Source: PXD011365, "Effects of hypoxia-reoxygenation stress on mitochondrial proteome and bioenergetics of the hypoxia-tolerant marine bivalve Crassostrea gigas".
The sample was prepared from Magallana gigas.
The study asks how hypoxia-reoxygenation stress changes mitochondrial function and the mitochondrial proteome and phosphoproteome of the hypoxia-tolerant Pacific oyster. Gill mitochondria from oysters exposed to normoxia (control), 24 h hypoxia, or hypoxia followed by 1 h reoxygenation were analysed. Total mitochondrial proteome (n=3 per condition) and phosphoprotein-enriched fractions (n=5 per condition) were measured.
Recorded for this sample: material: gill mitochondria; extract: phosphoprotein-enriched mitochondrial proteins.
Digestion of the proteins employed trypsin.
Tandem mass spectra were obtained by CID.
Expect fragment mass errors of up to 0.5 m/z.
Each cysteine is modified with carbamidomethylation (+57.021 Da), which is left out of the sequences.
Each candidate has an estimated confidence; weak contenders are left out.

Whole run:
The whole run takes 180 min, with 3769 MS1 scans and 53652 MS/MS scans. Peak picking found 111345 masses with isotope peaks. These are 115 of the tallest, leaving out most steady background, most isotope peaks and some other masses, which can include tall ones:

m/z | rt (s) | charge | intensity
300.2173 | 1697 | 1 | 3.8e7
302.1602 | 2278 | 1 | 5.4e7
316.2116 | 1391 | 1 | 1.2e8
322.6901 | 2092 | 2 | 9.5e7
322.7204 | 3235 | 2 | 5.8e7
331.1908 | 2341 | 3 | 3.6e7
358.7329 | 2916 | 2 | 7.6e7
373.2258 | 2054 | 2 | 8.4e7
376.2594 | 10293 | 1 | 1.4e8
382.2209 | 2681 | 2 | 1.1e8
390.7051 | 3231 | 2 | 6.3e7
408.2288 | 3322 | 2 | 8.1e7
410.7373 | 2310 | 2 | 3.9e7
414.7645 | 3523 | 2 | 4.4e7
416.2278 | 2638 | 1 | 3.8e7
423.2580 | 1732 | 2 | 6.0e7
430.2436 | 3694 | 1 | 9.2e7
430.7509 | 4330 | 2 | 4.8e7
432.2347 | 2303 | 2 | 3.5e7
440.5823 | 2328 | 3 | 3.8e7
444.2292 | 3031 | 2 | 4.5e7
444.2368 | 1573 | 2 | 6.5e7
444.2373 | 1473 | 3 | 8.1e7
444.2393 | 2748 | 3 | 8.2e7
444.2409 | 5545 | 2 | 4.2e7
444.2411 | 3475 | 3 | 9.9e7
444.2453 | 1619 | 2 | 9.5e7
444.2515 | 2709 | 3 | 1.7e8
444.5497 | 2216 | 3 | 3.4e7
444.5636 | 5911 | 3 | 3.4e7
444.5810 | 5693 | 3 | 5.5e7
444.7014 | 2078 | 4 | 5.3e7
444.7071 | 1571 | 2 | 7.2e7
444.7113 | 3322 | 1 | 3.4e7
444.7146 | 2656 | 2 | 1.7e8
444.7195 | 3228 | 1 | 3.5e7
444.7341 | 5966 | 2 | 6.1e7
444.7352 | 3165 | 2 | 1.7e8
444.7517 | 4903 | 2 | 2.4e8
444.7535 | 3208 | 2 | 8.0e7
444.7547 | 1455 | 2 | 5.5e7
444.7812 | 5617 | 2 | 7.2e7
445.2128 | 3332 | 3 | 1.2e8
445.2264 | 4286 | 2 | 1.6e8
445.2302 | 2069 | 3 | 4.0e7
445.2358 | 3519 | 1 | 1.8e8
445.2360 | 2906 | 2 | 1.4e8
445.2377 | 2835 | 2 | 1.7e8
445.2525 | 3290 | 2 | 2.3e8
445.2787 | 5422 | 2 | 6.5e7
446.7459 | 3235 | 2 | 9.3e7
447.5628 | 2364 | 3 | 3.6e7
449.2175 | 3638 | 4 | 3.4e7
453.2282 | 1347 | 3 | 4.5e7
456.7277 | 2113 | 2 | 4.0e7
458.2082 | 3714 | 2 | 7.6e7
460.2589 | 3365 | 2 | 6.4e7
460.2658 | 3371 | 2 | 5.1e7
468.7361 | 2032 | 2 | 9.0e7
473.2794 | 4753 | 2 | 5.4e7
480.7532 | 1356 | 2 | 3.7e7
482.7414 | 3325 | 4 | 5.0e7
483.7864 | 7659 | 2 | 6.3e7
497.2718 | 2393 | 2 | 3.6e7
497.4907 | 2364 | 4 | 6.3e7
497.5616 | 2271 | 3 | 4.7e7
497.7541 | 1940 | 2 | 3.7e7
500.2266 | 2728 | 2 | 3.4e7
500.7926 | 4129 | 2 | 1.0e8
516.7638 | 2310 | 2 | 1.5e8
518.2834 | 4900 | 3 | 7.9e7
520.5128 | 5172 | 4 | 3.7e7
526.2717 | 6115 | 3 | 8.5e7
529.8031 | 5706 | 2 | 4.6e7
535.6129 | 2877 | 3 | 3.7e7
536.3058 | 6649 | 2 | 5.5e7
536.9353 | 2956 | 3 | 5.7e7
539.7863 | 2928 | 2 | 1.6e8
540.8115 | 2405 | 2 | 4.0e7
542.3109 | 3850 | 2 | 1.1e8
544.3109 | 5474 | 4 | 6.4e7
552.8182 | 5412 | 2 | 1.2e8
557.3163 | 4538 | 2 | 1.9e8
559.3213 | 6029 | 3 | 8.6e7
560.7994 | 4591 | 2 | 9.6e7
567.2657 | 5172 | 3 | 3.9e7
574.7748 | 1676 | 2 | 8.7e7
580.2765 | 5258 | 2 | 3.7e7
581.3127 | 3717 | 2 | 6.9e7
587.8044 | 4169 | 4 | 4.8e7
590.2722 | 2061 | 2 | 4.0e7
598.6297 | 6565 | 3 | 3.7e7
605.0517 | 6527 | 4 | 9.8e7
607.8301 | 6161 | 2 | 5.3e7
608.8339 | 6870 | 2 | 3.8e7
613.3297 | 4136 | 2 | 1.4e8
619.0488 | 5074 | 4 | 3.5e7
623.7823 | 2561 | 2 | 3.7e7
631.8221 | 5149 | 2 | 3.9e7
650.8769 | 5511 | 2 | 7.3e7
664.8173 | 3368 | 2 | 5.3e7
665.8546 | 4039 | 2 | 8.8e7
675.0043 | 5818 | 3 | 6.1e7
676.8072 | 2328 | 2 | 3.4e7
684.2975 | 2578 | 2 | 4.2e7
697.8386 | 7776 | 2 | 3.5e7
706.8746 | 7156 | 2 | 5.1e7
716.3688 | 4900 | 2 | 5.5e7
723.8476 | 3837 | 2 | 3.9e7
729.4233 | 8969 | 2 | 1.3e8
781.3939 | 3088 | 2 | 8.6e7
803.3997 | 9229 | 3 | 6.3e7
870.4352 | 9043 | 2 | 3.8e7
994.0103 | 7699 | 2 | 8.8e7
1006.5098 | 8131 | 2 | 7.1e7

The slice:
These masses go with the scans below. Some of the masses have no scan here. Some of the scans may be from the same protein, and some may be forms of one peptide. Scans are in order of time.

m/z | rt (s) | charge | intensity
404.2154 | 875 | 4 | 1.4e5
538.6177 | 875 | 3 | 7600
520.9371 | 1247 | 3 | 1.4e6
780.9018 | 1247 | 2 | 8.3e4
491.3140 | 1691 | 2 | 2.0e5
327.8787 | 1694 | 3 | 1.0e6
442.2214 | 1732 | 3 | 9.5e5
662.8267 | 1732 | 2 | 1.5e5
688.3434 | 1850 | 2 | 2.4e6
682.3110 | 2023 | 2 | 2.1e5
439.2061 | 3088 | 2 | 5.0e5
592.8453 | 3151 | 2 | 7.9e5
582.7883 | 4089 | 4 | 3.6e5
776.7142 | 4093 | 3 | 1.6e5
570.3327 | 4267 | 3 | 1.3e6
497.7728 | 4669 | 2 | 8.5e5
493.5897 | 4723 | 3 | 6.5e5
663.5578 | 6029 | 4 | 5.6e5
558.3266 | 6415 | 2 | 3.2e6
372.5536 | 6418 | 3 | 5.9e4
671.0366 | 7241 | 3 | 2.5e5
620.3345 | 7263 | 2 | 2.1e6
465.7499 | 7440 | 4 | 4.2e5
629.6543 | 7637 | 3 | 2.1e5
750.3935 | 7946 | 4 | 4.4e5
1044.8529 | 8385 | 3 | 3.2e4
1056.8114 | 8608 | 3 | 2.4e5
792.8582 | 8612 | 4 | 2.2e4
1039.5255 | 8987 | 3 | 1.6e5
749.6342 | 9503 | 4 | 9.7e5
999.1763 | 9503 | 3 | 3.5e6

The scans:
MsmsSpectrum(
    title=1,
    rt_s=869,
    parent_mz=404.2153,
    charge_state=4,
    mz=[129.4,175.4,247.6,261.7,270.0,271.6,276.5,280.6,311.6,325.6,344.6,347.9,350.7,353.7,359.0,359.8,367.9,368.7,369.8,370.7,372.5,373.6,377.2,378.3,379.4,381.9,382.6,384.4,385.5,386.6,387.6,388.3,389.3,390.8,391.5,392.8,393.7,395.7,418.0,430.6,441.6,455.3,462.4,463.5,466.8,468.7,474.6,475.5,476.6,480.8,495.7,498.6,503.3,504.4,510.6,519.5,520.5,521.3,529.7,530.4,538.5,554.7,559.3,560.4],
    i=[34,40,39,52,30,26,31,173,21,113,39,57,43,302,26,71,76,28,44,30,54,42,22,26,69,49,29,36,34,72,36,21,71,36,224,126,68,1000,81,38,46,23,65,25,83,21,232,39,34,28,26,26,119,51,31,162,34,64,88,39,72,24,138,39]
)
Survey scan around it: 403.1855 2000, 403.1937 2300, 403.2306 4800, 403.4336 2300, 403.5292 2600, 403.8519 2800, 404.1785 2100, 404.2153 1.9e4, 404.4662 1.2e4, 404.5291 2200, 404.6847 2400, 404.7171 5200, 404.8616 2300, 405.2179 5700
Putative peptide: ESGKHQIFKPATDR, firm
From: Small ribosomal subunit protein mS31 (A0A8W8JDX6, Magallana gigas)
Fragment ions: 474.6: y8++; 391.5: y3; 280.6: y5++; 519.5: b9-H2O++; 559.3: y5; 529.7: y9-H2O++; 466.8: y12+++; 418.0: y7++; 462.4: y4; 560.4: y5 13C; 463.5: y4 13C

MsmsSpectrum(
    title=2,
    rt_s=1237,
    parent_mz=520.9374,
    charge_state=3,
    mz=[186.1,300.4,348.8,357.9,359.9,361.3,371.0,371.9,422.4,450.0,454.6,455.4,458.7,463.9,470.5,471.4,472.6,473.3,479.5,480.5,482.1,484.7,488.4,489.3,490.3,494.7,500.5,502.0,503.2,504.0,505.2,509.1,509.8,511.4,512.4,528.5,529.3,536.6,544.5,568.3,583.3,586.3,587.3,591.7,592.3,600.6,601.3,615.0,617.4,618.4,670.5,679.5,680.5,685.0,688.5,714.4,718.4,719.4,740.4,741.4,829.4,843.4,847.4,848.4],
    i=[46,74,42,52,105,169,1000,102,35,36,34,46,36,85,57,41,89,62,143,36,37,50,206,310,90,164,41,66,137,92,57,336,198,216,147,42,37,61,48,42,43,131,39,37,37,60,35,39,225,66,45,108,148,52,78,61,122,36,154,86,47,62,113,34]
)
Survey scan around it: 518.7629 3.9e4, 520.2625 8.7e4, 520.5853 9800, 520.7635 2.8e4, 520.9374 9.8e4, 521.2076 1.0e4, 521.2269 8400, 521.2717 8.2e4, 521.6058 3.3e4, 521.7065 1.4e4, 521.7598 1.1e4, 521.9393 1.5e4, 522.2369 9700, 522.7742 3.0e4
Putative peptide: GKEGTIQETQQSVR, firm
From: a variant or close relative of Small ribosomal subunit protein mS31 (A0A8W8JDX6, Magallana gigas)
Fragment ions: 489.3: y4; 617.4: y5; 488.4: y8++; 361.3: y3; 586.3: b6; 718.4: y6; 847.4: y7; 679.5: y12-H2O++; 359.9: y6++; 490.3: y4 13C; 472.6: b9++; 463.9: b9-H2O++; 688.5: y12++; 618.4: y5 13C; 473.3: b5; 843.4: b8; 714.4: b7; 357.9: b7++; 186.1: b2; 568.3: b6-H2O; 587.3: b6 13C; 719.4: y6 13C; 422.4: b8++; 848.4: y7 13C

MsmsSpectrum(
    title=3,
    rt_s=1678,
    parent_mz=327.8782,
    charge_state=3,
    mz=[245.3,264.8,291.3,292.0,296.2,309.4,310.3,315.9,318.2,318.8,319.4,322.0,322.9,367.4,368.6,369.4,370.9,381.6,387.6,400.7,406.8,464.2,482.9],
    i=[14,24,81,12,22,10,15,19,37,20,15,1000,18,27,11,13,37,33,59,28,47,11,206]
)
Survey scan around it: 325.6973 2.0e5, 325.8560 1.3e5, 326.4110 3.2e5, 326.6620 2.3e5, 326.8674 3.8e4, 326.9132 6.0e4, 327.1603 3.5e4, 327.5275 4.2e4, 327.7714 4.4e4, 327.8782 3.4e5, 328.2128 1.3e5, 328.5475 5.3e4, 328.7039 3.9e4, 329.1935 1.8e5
Putative peptide: QLVLQRPK, good
From: Small ribosomal subunit protein mS31 (A0A8W8JDX6, Magallana gigas)
Fragment ions: 322.0: precursor-H2O+++; 291.3: b5++; 370.9: y6++; 264.8: y4++

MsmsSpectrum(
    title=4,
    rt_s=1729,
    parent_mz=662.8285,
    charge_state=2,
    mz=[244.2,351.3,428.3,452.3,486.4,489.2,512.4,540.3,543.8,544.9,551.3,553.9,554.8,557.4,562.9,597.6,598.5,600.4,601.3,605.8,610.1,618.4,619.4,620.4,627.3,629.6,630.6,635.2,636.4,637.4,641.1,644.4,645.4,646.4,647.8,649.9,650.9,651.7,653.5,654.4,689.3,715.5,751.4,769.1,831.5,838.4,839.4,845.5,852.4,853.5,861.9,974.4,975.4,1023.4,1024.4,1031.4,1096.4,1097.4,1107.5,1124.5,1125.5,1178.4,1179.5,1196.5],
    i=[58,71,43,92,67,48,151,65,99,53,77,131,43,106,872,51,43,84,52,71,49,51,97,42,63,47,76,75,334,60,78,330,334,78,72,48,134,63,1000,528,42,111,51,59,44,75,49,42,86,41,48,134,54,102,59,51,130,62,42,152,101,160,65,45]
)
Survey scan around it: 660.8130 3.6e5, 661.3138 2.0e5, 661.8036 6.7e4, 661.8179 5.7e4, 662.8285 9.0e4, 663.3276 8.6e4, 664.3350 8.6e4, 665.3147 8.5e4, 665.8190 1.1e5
Putative peptide: SITGNTDREGFK, firm
From: Small ribosomal subunit protein mS31 (A0A8W8JDX6, Magallana gigas)
Fragment ions: 653.5: precursor-H2O++; 562.9: y10++; 636.4: y5; 1178.4: b11; 1124.5: y10; 512.4: y9++; 974.4: b9; 553.9: y10-H2O++; 1023.4: y9; 1125.5: y10 13C; 619.4: y11++; 852.4: y7; 351.3: y3; 1179.5: b11 13C; 637.4: y5 13C; 1024.4: y9 13C; 975.4: b9 13C; 1031.4: b10; 751.4: y6; 689.3: b7; 1107.5: y10-NH3; 853.5: y7 13C

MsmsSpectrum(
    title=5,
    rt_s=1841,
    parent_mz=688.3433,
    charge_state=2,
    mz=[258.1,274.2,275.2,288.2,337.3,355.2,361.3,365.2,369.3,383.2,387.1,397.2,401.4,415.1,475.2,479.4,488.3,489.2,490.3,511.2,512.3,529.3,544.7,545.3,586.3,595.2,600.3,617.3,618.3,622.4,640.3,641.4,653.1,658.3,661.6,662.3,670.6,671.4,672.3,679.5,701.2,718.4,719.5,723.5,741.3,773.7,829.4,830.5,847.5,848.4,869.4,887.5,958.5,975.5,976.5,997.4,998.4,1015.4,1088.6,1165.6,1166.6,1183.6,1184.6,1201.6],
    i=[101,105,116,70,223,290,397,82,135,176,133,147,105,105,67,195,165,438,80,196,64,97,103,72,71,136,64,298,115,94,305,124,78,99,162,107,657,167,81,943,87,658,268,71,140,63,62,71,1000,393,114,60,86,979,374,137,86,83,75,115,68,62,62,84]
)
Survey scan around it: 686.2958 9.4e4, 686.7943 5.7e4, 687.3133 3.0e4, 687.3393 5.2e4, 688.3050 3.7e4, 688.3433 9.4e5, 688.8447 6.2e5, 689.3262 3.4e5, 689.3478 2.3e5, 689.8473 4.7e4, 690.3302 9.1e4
Compared with scan 2, the neutral mass is about 185.12 Da lighter. The peaks in common include scan 2's y3, y4, y5, y6, y7 and y8++. Shifted by that mass: that scan's b5 to 288.2 (b3 here), b6 to 401.4 (b4 here), b7 to 529.3 (b5 here), b8 to 658.3 (b6 here).
Putative peptide: EGTIQETQQSVR, firm
From: a variant or close relative of Small ribosomal subunit protein mS31 (A0A8W8JDX6, Magallana gigas)
Fragment ions: 847.5: y7; 975.5: y8; 679.5: precursor-H2O++; 718.4: y6; 489.2: y4; 361.3: y3; 848.4: y7 13C; 976.5: y8 13C; 640.3: b6-H2O; 617.3: y5; 719.5: y6 13C; 511.2: b5-H2O; 383.2: b4-H2O; 488.3: y8++; 741.3: b7-H2O; 997.4: b9-H2O; 641.4: b6-H2O 13C; 618.3: y5 13C; 869.4: b8-H2O; 401.4: b4; 274.2: y2; 658.3: b6; 529.3: b5; 958.5: y8-NH3; 1201.6: b11; 1015.4: b9; 490.3: y4 13C; 1088.6: y9; 586.3: y10-H2O++; 830.5: y7-NH3; 288.2: b3; 600.3: y5-NH3; 829.4: y7-H2O; 1183.6: b11-H2O; 887.5: b8

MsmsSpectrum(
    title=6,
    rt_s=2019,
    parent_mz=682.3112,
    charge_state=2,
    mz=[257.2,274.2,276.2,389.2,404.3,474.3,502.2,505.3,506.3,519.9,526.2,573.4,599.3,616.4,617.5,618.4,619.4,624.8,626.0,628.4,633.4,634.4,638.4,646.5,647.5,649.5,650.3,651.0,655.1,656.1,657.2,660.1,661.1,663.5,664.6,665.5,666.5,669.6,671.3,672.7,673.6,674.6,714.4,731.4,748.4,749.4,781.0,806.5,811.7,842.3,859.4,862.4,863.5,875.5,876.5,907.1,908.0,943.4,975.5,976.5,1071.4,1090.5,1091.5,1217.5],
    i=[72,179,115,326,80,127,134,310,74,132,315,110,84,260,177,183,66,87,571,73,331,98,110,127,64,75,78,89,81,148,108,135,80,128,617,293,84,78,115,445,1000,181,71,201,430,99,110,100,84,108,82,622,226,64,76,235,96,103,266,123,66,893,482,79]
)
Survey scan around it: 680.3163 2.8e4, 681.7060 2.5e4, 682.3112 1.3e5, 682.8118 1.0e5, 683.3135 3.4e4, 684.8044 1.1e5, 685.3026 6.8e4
Putative peptide: LCDLNDQTQEK, firm
From: Long-chain-fatty-acid--CoA ligase (CGI_10007209, K1PUL2, Magallana gigas)
Fragment ions: 673.6: precursor-H2O++; 1090.5: y9; 862.4: y7; 626.0: y10++; 1091.5: y9 13C; 748.4: y6; 633.4: y5; 389.2: b3; 505.3: y4; 975.5: y8; 616.4: b5 or y5-NH3; 863.5: y7 13C; 731.4: b6; 274.2: b2; 502.2: b4; 474.3: a4; 976.5: y8 13C; 276.2: y2; 842.3: b7-NH3; 943.4: b8-NH3; 749.4: y6 13C; 634.4: y5 13C; 599.3: b5-NH3; 859.4: b7; 404.3: y3; 1217.5: b10; 506.3: y4 13C; 257.2: b2-NH3; 714.4: b6-NH3; 1071.4: b9-NH3

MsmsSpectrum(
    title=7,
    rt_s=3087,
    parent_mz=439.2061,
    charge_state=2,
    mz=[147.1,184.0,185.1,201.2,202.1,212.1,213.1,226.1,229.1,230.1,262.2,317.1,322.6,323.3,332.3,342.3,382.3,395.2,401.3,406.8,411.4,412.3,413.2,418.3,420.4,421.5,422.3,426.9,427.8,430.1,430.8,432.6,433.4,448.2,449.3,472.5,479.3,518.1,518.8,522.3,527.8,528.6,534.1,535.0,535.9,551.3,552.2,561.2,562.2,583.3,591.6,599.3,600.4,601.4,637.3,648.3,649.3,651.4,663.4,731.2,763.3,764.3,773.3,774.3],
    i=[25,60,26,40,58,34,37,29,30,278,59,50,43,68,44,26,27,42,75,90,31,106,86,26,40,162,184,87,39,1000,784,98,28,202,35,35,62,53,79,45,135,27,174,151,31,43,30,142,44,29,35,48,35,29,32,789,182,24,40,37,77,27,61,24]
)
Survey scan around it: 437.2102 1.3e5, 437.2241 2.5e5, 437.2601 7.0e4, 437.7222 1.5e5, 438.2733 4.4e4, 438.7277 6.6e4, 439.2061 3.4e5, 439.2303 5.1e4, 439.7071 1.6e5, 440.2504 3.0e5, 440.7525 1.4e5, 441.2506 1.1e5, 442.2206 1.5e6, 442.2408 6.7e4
Putative peptide: NDSLWDK, firm
From: Long-chain-fatty-acid--CoA ligase (CGI_10007209, K1PUL2, Magallana gigas)
Fragment ions: 430.1: precursor-H2O++; 648.3: y5; 230.1: b2; 448.2: y3; 649.3: y5 13C; 561.2: y4; 763.3: y6; 262.2: y2; 202.1: a2; 317.1: b3; 599.3: b5-NH3; 562.2: y4 13C; 213.1: b2-NH3; 731.2: b6; 449.3: y3 13C; 212.1: b2-H2O; 764.3: y6 13C; 147.1: y1

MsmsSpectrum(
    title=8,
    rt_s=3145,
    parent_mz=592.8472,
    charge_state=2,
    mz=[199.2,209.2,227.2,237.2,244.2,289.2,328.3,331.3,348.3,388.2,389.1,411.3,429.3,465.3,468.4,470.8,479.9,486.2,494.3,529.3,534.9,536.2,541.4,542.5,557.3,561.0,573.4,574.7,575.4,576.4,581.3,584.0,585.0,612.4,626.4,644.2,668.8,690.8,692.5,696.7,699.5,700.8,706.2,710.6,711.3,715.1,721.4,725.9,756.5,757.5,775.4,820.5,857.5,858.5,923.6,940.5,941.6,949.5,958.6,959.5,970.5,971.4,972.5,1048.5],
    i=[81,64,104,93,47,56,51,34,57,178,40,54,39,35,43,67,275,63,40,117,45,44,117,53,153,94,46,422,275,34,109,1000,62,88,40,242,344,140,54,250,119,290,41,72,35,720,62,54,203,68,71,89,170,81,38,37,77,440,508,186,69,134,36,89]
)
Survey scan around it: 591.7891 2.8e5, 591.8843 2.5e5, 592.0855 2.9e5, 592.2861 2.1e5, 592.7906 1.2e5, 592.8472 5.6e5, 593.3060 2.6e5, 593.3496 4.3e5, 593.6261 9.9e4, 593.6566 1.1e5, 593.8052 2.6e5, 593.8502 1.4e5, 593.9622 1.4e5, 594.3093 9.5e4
Putative peptide: LITTGSAPLSPK, firm
From: Long-chain-fatty-acid--CoA ligase (CGI_10007209, K1PUL2, Magallana gigas)
Fragment ions: 584.0: precursor-H2O++; 958.6: y10; 479.9: y10++; 756.5: y8; 959.5: y10 13C; 857.5: y9; 699.5: y7; 541.4: y5; 227.2: b2; 612.4: y6; 858.5: y9 13C; 199.2: a2; 941.6: b10; 757.5: y8 13C; 209.2: b2-H2O; 411.3: b4-H2O; 542.5: y5 13C; 328.3: b3; 244.2: y2; 573.4: b6; 468.4: b5-H2O; 626.4: b7-H2O; 429.3: b4; 923.6: b10-H2O; 940.5: y10-H2O; 331.3: y3

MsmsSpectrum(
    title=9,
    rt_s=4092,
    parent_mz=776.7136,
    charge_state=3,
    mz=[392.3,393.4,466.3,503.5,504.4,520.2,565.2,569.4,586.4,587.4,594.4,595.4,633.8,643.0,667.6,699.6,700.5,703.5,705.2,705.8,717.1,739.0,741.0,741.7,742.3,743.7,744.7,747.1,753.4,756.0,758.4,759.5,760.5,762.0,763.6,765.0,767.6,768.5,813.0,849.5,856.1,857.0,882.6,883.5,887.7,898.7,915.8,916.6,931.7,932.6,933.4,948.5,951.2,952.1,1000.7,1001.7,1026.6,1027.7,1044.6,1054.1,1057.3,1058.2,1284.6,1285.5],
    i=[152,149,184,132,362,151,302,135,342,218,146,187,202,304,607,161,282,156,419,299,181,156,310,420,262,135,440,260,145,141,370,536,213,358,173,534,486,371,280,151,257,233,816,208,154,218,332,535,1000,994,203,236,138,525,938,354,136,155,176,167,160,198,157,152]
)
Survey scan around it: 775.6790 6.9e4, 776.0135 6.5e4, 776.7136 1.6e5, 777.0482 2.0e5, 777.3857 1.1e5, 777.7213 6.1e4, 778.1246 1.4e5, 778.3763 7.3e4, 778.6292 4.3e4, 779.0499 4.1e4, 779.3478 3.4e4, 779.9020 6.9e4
Putative peptide: TNLHVTQTMEELCANPDVKK, firm
From: Long-chain-fatty-acid--CoA ligase (CGI_10007209, K1PUL2, Magallana gigas)
Fragment ions: 931.7: y8 or y16++; 1000.7: y17++; 882.6: y15++; 667.6: y17+++; 705.2: y18+++; 586.4: y5; 643.0: b11++; 565.2: b5; 700.5: y6; 633.8: b11-H2O++; 466.3: b4; 1044.6: y9; 699.6: b12++; 1057.3: y18++; 1284.6: b11; 1027.7: b18++; 1285.5: b11 13C; 753.4: y7-H2O; 1026.6: b9 or y9-H2O; 569.4: y5-NH3 or b10-H2O++

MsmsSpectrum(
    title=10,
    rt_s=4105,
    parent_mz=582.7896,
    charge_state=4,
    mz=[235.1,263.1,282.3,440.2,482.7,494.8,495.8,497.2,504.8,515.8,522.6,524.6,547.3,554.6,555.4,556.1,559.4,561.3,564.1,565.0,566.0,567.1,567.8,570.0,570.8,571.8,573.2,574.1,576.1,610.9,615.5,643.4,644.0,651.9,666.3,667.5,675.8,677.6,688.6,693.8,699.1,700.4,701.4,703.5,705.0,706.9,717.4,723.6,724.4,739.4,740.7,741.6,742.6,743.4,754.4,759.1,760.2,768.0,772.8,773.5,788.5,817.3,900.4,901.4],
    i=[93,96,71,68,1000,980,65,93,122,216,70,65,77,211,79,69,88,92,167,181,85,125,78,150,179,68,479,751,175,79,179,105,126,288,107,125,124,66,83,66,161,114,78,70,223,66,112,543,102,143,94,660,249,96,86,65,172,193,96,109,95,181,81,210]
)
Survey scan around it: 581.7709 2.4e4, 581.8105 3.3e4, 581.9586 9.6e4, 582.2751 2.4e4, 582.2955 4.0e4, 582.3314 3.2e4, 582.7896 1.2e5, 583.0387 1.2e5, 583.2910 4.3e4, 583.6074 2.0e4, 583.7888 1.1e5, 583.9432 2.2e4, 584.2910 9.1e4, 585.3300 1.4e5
Putative peptide: TNLHVTQTMEELCANPDVKK, firm
From: Long-chain-fatty-acid--CoA ligase (CGI_10007209, K1PUL2, Magallana gigas)
Fragment ions: 651.9: y11++; 768.0: y13++; 700.4: y6; 717.4: y12++; 666.3: b6; 754.4: y7-NH3; 547.3: b5-H2O

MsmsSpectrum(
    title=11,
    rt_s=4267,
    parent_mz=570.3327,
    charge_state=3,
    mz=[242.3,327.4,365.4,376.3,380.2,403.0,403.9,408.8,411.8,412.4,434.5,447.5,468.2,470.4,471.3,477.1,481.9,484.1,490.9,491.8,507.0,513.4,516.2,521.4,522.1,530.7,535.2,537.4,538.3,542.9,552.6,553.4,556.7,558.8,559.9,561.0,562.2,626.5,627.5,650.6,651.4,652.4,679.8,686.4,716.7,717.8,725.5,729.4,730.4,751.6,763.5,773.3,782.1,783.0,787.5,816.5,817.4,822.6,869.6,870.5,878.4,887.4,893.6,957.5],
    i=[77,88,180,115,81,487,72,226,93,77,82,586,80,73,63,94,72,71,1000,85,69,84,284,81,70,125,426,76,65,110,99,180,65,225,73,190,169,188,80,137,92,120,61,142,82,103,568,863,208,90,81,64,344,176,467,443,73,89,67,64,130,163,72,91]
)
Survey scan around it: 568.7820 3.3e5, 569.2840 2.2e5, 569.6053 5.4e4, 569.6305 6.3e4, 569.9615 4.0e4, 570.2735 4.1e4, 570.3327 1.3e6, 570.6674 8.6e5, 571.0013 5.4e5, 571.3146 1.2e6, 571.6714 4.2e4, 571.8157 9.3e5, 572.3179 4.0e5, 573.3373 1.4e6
Putative peptide: KIPVVITAASPEDIQK, firm
From: Small ribosomal subunit protein mS31 (A0A8W8JDX6, Magallana gigas)
Fragment ions: 490.9: b10++; 729.4: y6; 447.5: b9++; 403.0: b8-H2O++; 816.5: y7; 782.1: b15++; 408.8: y7++; 730.4: y6 13C; 365.4: y6++; 887.4: y8; 650.6: b6; 376.3: b7++; 411.8: b8++; 751.6: b7; 822.6: b8; 242.3: b2; 537.4: b5; 817.4: y7 13C; 893.6: b9; 481.9: b10-H2O++

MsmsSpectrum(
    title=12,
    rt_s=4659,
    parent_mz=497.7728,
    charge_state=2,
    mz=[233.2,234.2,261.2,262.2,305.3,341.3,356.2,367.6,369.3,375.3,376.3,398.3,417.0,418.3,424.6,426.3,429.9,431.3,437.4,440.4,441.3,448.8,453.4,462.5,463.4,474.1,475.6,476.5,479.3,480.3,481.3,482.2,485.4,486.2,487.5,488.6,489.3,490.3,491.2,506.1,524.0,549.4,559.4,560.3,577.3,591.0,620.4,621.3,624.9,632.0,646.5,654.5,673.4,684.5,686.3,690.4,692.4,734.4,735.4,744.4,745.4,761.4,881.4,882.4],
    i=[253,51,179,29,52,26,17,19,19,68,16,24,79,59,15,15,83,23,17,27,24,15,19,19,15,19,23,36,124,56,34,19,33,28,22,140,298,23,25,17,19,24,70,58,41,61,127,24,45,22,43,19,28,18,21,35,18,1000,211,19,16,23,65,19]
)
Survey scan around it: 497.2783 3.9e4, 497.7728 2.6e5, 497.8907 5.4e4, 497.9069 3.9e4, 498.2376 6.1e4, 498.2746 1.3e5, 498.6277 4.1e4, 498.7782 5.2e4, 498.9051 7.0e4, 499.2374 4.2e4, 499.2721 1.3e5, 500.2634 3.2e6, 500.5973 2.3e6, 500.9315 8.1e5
Putative peptide: LFNMALASK, firm
From: Long-chain-fatty-acid--CoA ligase (CGI_10007209, K1PUL2, Magallana gigas)
Fragment ions: 734.4: y7; 489.3: y5; 233.2: a2; 735.4: y7 13C; 261.2: b2; 488.6: precursor-H2O++; 620.4: y6; 375.3: b3; 881.4: y8; 418.3: y4; 305.3: y3; 234.2: y2; 577.3: b5; 690.4: b6; 673.4: b6-NH3; 621.3: y6 13C; 490.3: y5 13C; 761.4: b7; 882.4: y8 13C; 376.3: b3 13C

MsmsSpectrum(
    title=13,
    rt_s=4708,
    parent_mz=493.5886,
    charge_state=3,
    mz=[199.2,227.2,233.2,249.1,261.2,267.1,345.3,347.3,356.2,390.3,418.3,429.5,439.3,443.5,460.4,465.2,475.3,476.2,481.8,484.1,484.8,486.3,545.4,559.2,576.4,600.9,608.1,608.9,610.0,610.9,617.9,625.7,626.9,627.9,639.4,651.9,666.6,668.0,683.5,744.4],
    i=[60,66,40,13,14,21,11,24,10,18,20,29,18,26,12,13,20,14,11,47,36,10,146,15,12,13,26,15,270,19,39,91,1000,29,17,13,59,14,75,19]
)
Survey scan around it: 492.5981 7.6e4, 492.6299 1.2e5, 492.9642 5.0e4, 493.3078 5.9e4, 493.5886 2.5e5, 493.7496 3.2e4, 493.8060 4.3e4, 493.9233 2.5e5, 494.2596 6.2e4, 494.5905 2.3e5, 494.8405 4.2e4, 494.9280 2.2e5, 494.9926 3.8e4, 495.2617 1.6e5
Putative peptide: LLYPDGMDADKLK, firm
From: Small ribosomal subunit protein mS31 (A0A8W8JDX6, Magallana gigas)
Fragment ions: 626.9: y11++; 610.0: b11++; 545.4: y10++; 683.5: y12++; 227.2: b2; 199.2: a2; 617.9: y11-H2O++; 418.3: y11+++

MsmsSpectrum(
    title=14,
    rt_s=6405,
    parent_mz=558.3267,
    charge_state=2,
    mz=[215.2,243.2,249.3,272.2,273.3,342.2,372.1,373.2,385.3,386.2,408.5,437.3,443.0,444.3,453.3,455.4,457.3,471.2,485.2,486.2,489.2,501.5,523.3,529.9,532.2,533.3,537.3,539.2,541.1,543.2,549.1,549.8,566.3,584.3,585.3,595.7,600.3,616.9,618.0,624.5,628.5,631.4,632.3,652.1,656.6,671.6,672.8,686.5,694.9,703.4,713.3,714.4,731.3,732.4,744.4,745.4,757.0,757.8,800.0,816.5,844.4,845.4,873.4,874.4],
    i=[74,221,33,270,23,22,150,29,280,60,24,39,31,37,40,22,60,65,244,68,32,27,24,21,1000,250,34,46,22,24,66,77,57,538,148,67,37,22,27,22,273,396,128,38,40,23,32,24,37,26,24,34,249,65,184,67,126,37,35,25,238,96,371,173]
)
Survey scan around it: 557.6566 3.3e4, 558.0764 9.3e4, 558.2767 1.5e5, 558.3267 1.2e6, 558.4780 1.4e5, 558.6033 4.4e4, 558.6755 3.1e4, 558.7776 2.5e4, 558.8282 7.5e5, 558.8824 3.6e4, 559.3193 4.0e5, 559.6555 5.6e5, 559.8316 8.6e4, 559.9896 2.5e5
Putative peptide: LEELVFIPR, firm
From: Small ribosomal subunit protein mS31 (A0A8W8JDX6, Magallana gigas)
Fragment ions: 532.2: y4; 584.3: b5; 631.4: y5; 873.4: y7; 385.3: y3; 272.2: y2; 533.3: y4 13C; 731.3: b6; 485.2: b4; 844.4: b7; 243.2: b2; 744.4: y6; 874.4: y7 13C; 372.1: b3; 585.3: b5 13C; 632.3: y5 13C; 845.4: b7 13C; 215.2: a2; 486.2: b4 13C; 745.4: y6 13C; 732.4: b6 13C; 386.2: y3 13C; 566.3: b5-H2O; 373.2: b3 13C; 713.3: b6-H2O

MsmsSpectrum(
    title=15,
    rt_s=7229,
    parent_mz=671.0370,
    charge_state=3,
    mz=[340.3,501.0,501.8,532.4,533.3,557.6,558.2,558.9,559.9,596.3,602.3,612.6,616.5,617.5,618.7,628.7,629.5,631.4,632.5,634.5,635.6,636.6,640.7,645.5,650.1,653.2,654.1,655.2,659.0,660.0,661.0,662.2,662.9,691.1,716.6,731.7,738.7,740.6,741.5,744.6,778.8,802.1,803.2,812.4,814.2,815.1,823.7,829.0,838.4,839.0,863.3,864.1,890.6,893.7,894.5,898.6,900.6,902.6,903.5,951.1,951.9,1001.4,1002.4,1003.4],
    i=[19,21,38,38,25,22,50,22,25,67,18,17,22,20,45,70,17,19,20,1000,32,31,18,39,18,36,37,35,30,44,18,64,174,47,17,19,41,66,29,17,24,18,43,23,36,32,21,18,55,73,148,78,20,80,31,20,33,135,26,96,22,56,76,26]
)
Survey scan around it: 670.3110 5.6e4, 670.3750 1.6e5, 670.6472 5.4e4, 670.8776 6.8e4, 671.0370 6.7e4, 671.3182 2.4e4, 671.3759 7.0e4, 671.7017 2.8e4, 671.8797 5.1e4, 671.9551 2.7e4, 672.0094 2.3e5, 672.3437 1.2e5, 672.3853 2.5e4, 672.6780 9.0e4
Putative peptide: SAQPVQERLEELVFIPR, firm
From: Small ribosomal subunit protein mS31 (A0A8W8JDX6, Magallana gigas)
Fragment ions: 634.5: b11++; 863.3: y14++; 1002.4: y8; 532.4: y4; 501.8: y8++; 1003.4: y8 13C

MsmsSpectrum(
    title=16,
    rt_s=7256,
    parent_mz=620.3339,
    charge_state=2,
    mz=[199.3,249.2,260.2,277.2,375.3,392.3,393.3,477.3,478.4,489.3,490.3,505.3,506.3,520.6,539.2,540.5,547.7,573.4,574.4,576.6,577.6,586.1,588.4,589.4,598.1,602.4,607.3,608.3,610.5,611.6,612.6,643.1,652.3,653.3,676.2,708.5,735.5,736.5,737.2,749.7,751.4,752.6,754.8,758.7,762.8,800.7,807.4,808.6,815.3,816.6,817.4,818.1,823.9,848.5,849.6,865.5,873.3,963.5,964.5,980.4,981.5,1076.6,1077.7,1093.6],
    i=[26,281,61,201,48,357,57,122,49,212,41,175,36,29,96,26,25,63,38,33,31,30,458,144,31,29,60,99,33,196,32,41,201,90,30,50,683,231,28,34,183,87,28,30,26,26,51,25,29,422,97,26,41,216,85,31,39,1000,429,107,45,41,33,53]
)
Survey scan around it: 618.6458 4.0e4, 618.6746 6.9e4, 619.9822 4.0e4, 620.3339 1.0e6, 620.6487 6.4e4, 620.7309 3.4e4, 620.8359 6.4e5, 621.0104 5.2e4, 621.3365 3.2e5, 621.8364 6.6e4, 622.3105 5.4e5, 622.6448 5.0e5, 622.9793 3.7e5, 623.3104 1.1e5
Putative peptide: YLDLFVNDIK, firm
From: Small ribosomal subunit protein mS31 (A0A8W8JDX6, Magallana gigas)
Fragment ions: 963.5: y8; 735.5: y6; 588.4: y5; 964.5: y8 13C; 392.3: b3; 249.2: a2; 736.5: y6 13C; 848.5: y7; 489.3: y4; 652.3: b5; 277.2: b2; 611.6: precursor-H2O++; 751.4: b6; 505.3: b4; 589.4: y5 13C; 477.3: a4; 980.4: b8; 653.3: b5 13C; 752.6: b6 13C; 849.6: y7 13C; 260.2: y2; 393.3: b3 13C; 1093.6: b9; 375.3: y3; 981.5: b8 13C; 490.3: y4 13C; 506.3: b4 13C; 865.5: b7

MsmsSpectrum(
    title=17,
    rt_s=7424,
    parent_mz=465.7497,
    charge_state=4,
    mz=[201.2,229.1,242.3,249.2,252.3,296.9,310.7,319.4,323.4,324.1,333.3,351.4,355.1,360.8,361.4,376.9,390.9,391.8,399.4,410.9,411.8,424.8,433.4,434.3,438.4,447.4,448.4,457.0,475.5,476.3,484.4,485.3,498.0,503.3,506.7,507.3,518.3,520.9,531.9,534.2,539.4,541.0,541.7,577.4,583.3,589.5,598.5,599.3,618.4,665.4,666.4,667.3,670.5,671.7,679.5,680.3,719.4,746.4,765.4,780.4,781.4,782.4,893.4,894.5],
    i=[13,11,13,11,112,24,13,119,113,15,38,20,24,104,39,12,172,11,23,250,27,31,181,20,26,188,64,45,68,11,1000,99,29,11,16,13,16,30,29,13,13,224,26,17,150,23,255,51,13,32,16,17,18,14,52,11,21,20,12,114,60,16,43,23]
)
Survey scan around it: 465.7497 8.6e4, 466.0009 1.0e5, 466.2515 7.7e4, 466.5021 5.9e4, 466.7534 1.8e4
Putative peptide: IKEFFDIFTTDIKDK, firm
From: Small ribosomal subunit protein mS31 (A0A8W8JDX6, Magallana gigas)
Fragment ions: 484.4: y8++; 598.5: y10++; 410.9: y7++; 541.0: y9++; 447.4: b7++; 390.9: b6++; 583.3: y14+++; 780.4: b6; 323.4: y8+++; 252.3: y4++; 781.4: b6 13C; 679.5: b11++; 893.4: b7; 333.3: b5++; 665.4: b5; 520.9: b8++; 894.5: b7 13C; 719.4: y6; 666.4: b5 13C

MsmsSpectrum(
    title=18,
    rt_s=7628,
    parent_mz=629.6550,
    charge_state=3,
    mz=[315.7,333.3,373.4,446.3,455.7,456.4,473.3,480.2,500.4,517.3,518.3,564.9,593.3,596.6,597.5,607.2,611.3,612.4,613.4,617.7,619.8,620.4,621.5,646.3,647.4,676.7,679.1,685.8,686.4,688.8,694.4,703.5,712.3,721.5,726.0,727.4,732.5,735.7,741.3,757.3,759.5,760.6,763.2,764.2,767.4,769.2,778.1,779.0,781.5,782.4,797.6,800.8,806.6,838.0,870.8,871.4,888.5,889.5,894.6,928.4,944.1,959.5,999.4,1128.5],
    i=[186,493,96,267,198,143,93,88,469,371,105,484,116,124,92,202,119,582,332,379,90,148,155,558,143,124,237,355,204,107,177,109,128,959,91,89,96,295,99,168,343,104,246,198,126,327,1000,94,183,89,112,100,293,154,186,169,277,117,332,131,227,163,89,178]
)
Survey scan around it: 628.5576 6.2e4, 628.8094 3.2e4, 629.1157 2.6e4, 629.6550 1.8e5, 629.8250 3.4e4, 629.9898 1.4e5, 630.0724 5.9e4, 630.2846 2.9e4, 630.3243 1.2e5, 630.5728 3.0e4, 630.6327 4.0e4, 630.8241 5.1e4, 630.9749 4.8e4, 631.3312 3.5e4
Putative peptide: HNIDLTSFAELEALGEK, firm
From: Long-chain-fatty-acid--CoA ligase (CGI_10007209, K1PUL2, Magallana gigas)
Fragment ions: 778.1: b14++; 721.5: b13++; 612.4: b11-H2O++; 646.3: y6; 333.3: y3; 564.9: b10++; 500.4: b9++; 517.3: y5; 685.8: b12++; 759.5: y7; 806.6: b15++; 888.5: y8; 446.3: y4; 781.5: b7; 1128.5: b10; 694.4: b6; 959.5: y9; 621.5: b11++; 647.4: y6 13C; 928.4: b8; 889.5: y8 13C; 593.3: b5; 797.6: b15-H2O++; 518.3: y5 13C; 760.6: y7 13C; 999.4: b9; 782.4: b7 13C; 480.2: b4 or y9++

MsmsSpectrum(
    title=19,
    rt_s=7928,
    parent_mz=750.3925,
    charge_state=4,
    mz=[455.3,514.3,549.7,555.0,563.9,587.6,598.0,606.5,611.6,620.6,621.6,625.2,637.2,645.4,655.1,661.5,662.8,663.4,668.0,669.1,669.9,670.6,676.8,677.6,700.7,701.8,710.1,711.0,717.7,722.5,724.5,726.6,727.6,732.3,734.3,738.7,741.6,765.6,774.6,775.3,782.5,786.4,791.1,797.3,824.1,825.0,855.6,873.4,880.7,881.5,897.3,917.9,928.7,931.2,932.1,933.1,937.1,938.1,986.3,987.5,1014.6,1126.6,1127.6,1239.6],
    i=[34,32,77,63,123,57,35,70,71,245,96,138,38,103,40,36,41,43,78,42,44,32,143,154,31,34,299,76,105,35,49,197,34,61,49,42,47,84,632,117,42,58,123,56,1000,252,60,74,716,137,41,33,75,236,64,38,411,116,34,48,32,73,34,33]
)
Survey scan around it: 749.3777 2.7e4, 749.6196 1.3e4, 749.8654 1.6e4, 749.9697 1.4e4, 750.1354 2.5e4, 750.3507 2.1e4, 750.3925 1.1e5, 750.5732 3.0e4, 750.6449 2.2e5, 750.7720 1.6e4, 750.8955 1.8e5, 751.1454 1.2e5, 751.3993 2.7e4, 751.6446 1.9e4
Putative peptide: IKETPDLESIILVEEPSEEMKELAQK, good
From: Long-chain-fatty-acid--CoA ligase (CGI_10007209, K1PUL2, Magallana gigas)
Fragment ions: 824.1: y14++; 880.7: y15++; 774.6: y13++; 937.1: y16++; 710.1: y12++; 620.6: b11++; 726.6: b13++; 676.8: b12++; 625.2: y16+++; 563.9: b10++; 791.1: b14++; 717.7: b13-H2O++; 645.4: y11++; 765.6: y13-H2O++; 1126.6: b10; 855.6: b15++; 797.3: b7; 1127.6: b10 13C; 1239.6: b11

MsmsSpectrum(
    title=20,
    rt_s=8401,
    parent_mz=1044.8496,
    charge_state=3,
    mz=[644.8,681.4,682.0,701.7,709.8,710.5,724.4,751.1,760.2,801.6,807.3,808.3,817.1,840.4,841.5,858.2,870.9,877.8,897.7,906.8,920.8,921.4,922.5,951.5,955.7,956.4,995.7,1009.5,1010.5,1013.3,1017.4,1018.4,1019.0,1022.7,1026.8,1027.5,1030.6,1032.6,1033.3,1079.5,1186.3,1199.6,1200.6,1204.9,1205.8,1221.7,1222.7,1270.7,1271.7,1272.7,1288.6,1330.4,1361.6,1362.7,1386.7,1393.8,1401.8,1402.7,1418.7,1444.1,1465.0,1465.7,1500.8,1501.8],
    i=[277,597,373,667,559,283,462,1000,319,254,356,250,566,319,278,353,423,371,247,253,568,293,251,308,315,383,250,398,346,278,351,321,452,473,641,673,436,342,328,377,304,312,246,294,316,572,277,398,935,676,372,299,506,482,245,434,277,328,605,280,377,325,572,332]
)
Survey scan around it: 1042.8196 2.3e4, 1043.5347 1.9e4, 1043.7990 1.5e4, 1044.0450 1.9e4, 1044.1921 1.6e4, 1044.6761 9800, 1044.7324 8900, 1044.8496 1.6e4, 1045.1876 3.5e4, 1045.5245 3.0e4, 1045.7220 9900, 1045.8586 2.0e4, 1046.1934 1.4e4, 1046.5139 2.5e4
Putative peptide: VM[Oxidation]SDLQDEQILLVLTGPGQQNITEAM[Oxidation]EK, good
From: Small ribosomal subunit protein mS31 (A0A8W8JDX6, Magallana gigas)
Fragment ions: 1027.5: b19++; 1418.7: y13; 1500.8: b13; 817.1: y15++; 1361.6: y12; 1362.7: y12 13C; 724.4: y6; 1079.5: y9; 1288.6: b11; 807.3: b14++; 858.2: b15++; 1501.8: b13 13C; 951.5: y8; 1204.9: b22++; 1444.1: y26++; 1401.8: b12; 644.8: b11++

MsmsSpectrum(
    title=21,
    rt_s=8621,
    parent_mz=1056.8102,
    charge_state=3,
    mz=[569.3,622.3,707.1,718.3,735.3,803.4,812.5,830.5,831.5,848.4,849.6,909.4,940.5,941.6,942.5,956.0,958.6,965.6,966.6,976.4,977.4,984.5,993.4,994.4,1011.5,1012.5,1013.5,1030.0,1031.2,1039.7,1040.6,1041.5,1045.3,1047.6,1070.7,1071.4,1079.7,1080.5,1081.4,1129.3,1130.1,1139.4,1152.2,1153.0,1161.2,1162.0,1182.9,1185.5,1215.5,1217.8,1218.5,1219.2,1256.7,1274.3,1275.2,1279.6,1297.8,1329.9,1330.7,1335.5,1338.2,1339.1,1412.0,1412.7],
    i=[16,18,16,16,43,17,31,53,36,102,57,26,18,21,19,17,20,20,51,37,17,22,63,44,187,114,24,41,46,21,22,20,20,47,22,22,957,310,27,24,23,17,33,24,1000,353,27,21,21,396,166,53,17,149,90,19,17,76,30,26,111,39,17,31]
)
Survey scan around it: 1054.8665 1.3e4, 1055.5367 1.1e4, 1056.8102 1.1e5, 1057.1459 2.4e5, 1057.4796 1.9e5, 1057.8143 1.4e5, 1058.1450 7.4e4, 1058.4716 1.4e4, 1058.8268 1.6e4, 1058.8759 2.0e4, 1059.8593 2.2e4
Putative peptide: GDSSFQLLYPEDM[Oxidation]EENDLEEATHIIEK, good
From: Small ribosomal subunit protein mS31 (A0A8W8JDX6, Magallana gigas)
Fragment ions: 1161.2: y19++; 1079.7: y18++; 1217.8: y20++; 1011.5: b9; 1274.3: y21++; 1012.5: b9 13C; 1338.2: y22++; 848.4: b8; 849.6: b8 13C; 966.6: y16++; 1031.2: y17++; 735.3: b7; 1335.5: b12-NH3

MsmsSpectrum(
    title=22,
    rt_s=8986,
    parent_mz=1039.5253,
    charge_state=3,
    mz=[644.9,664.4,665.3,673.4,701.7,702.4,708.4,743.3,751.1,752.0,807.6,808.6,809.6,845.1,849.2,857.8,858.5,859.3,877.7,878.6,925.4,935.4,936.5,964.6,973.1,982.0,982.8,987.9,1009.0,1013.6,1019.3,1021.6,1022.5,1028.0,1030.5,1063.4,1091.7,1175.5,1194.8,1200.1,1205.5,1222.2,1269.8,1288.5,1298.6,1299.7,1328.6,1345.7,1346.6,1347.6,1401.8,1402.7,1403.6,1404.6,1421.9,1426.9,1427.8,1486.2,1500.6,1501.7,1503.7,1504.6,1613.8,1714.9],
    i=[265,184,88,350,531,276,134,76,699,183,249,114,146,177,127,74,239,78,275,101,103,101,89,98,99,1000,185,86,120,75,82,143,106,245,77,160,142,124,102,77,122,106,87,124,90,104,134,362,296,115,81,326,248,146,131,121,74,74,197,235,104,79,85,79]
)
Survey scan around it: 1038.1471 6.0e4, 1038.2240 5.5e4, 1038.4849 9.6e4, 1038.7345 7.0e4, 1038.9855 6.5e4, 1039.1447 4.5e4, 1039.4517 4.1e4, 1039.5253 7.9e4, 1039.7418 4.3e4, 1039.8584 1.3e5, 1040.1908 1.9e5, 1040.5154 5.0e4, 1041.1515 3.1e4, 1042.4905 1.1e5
Relative to scan 20, this peptide measures about 15.97 Da lighter. Recurring here: scan 20's b11, b12, b13, b14++ and b15++. Moved by the same mass: scan 20's y6 to 708.4, y8 to 935.4, y9 to 1063.4, y12 to 1345.7, y13 to 1402.7.
Putative peptide: VM[Oxidation]SDLQDEQILLVLTGPGQQNITEAMEK, good
From: Small ribosomal subunit protein mS31 (A0A8W8JDX6, Magallana gigas)
Fragment ions: 751.1: b13++; 701.7: y13++ or b12++; 1345.7: y12; 673.4: y12++; 1402.7: y13; 1346.6: y12 13C; 877.7: b16-H2O++; 807.6: b14++; 1403.6: y13 13C; 1028.0: y19++ or b19++; 1500.6: b13; 1063.4: y9; 1091.7: b20++; 708.4: y6; 1328.6: y12-NH3; 1175.5: b10; 1288.5: b11; 1503.7: y14; 935.4: y8; 1613.8: b14; 1401.8: b12; 1504.6: y14 13C; 1714.9: b15; 743.3: y14-H2O++; 1486.2: b27++; 857.8: b15++

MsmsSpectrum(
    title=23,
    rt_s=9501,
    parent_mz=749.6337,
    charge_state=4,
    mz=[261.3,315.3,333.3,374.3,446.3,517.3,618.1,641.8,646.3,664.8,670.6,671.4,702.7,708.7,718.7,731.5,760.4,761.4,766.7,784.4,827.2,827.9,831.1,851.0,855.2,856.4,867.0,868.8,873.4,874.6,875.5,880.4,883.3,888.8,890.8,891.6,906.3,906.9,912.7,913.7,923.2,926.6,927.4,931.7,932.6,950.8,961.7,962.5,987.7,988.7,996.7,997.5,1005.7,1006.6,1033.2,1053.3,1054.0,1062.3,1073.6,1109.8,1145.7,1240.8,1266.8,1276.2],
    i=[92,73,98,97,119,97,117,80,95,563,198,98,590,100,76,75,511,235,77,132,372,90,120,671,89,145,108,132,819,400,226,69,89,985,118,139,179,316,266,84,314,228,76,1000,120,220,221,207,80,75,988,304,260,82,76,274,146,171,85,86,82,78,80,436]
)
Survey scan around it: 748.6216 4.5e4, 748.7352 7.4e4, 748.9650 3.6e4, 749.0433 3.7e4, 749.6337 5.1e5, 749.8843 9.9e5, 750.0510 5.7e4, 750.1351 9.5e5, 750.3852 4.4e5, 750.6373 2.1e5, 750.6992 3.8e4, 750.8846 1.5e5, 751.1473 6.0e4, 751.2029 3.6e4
Putative peptide: IFLISDGSVAEDKFEEAASIINEALEGK, firm
From: Small ribosomal subunit protein mS31 (A0A8W8JDX6, Magallana gigas)
Fragment ions: 996.7: b19-H2O++ or y18++; 873.4: y8; 760.4: y7; 874.6: y8 13C; 912.7: y26+++; 1005.7: b19++; 761.4: y7 13C; 926.6: b17++; 1062.3: b20++; 856.4: y8-NH3; 446.3: y4; 890.8: b16++; 671.4: b6-H2O; 333.3: y3; 374.3: b3; 517.3: y5; 646.3: y6; 261.3: b2; 1073.6: y10; 1266.8: b24-H2O++

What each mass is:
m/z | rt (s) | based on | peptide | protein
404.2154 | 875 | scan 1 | ESGKHQIFKPATDR | Small ribosomal subunit protein mS31 (A0A8W8JDX6)
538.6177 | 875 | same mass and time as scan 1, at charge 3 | ESGKHQIFKPATDR | Small ribosomal subunit protein mS31 (A0A8W8JDX6)
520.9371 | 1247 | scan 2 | GKEGTIQETQQSVR | a variant or close relative of Small ribosomal subunit protein mS31 (A0A8W8JDX6)
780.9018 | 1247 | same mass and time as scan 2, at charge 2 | GKEGTIQETQQSVR | a variant or close relative of Small ribosomal subunit protein mS31 (A0A8W8JDX6)
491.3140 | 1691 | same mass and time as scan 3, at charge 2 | QLVLQRPK | Small ribosomal subunit protein mS31 (A0A8W8JDX6)
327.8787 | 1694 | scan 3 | QLVLQRPK | Small ribosomal subunit protein mS31 (A0A8W8JDX6)
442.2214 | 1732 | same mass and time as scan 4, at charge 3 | SITGNTDREGFK | Small ribosomal subunit protein mS31 (A0A8W8JDX6)
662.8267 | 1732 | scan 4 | SITGNTDREGFK | Small ribosomal subunit protein mS31 (A0A8W8JDX6)
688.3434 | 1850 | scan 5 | EGTIQETQQSVR | a variant or close relative of Small ribosomal subunit protein mS31 (A0A8W8JDX6)
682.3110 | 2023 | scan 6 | LCDLNDQTQEK | Long-chain-fatty-acid--CoA ligase (K1PUL2)
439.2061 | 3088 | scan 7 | NDSLWDK | Long-chain-fatty-acid--CoA ligase (K1PUL2)
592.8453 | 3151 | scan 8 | LITTGSAPLSPK | Long-chain-fatty-acid--CoA ligase (K1PUL2)
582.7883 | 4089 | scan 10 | TNLHVTQTMEELCANPDVKK | Long-chain-fatty-acid--CoA ligase (K1PUL2)
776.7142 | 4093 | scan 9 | TNLHVTQTMEELCANPDVKK | Long-chain-fatty-acid--CoA ligase (K1PUL2)
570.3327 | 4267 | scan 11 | KIPVVITAASPEDIQK | Small ribosomal subunit protein mS31 (A0A8W8JDX6)
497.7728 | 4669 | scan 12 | LFNMALASK | Long-chain-fatty-acid--CoA ligase (K1PUL2)
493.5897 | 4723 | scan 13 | LLYPDGMDADKLK | Small ribosomal subunit protein mS31 (A0A8W8JDX6)
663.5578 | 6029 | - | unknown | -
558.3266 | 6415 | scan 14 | LEELVFIPR | Small ribosomal subunit protein mS31 (A0A8W8JDX6)
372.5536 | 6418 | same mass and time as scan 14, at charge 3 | LEELVFIPR | Small ribosomal subunit protein mS31 (A0A8W8JDX6)
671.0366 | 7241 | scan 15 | SAQPVQERLEELVFIPR | Small ribosomal subunit protein mS31 (A0A8W8JDX6)
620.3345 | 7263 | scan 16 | YLDLFVNDIK | Small ribosomal subunit protein mS31 (A0A8W8JDX6)
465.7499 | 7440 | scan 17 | IKEFFDIFTTDIKDK | Small ribosomal subunit protein mS31 (A0A8W8JDX6)
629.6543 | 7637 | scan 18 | HNIDLTSFAELEALGEK | Long-chain-fatty-acid--CoA ligase (K1PUL2)
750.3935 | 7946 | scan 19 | IKETPDLESIILVEEPSEEMKELAQK | Long-chain-fatty-acid--CoA ligase (K1PUL2)
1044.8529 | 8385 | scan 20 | VM[Oxidation]SDLQDEQILLVLTGPGQQNITEAM[Oxidation]EK | Small ribosomal subunit protein mS31 (A0A8W8JDX6)
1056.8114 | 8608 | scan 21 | GDSSFQLLYPEDM[Oxidation]EENDLEEATHIIEK | Small ribosomal subunit protein mS31 (A0A8W8JDX6)
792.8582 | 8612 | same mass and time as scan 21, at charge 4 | GDSSFQLLYPEDM[Oxidation]EENDLEEATHIIEK | Small ribosomal subunit protein mS31 (A0A8W8JDX6)
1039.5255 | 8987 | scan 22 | VM[Oxidation]SDLQDEQILLVLTGPGQQNITEAMEK | Small ribosomal subunit protein mS31 (A0A8W8JDX6)
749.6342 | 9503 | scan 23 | IFLISDGSVAEDKFEEAASIINEALEGK | Small ribosomal subunit protein mS31 (A0A8W8JDX6)
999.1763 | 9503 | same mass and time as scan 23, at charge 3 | IFLISDGSVAEDKFEEAASIINEALEGK | Small ribosomal subunit protein mS31 (A0A8W8JDX6)

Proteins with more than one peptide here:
- Scans 1, 2, 3, 4, 5, 11, 13, 14, 15, 16, 17, 20, 21, 22 and 23: 14 peptides of Small ribosomal subunit protein mS31 (A0A8W8JDX6, Magallana gigas) or of its close relatives.
- Scans 6, 7, 8, 9, 10, 12, 18 and 19: 7 peptides of Long-chain-fatty-acid--CoA ligase (CGI_10007209, K1PUL2, Magallana gigas). These scans cover residues 109-119, 306-348, 483-491, 502-508, 524-535 and 708-727 of its 865 residues.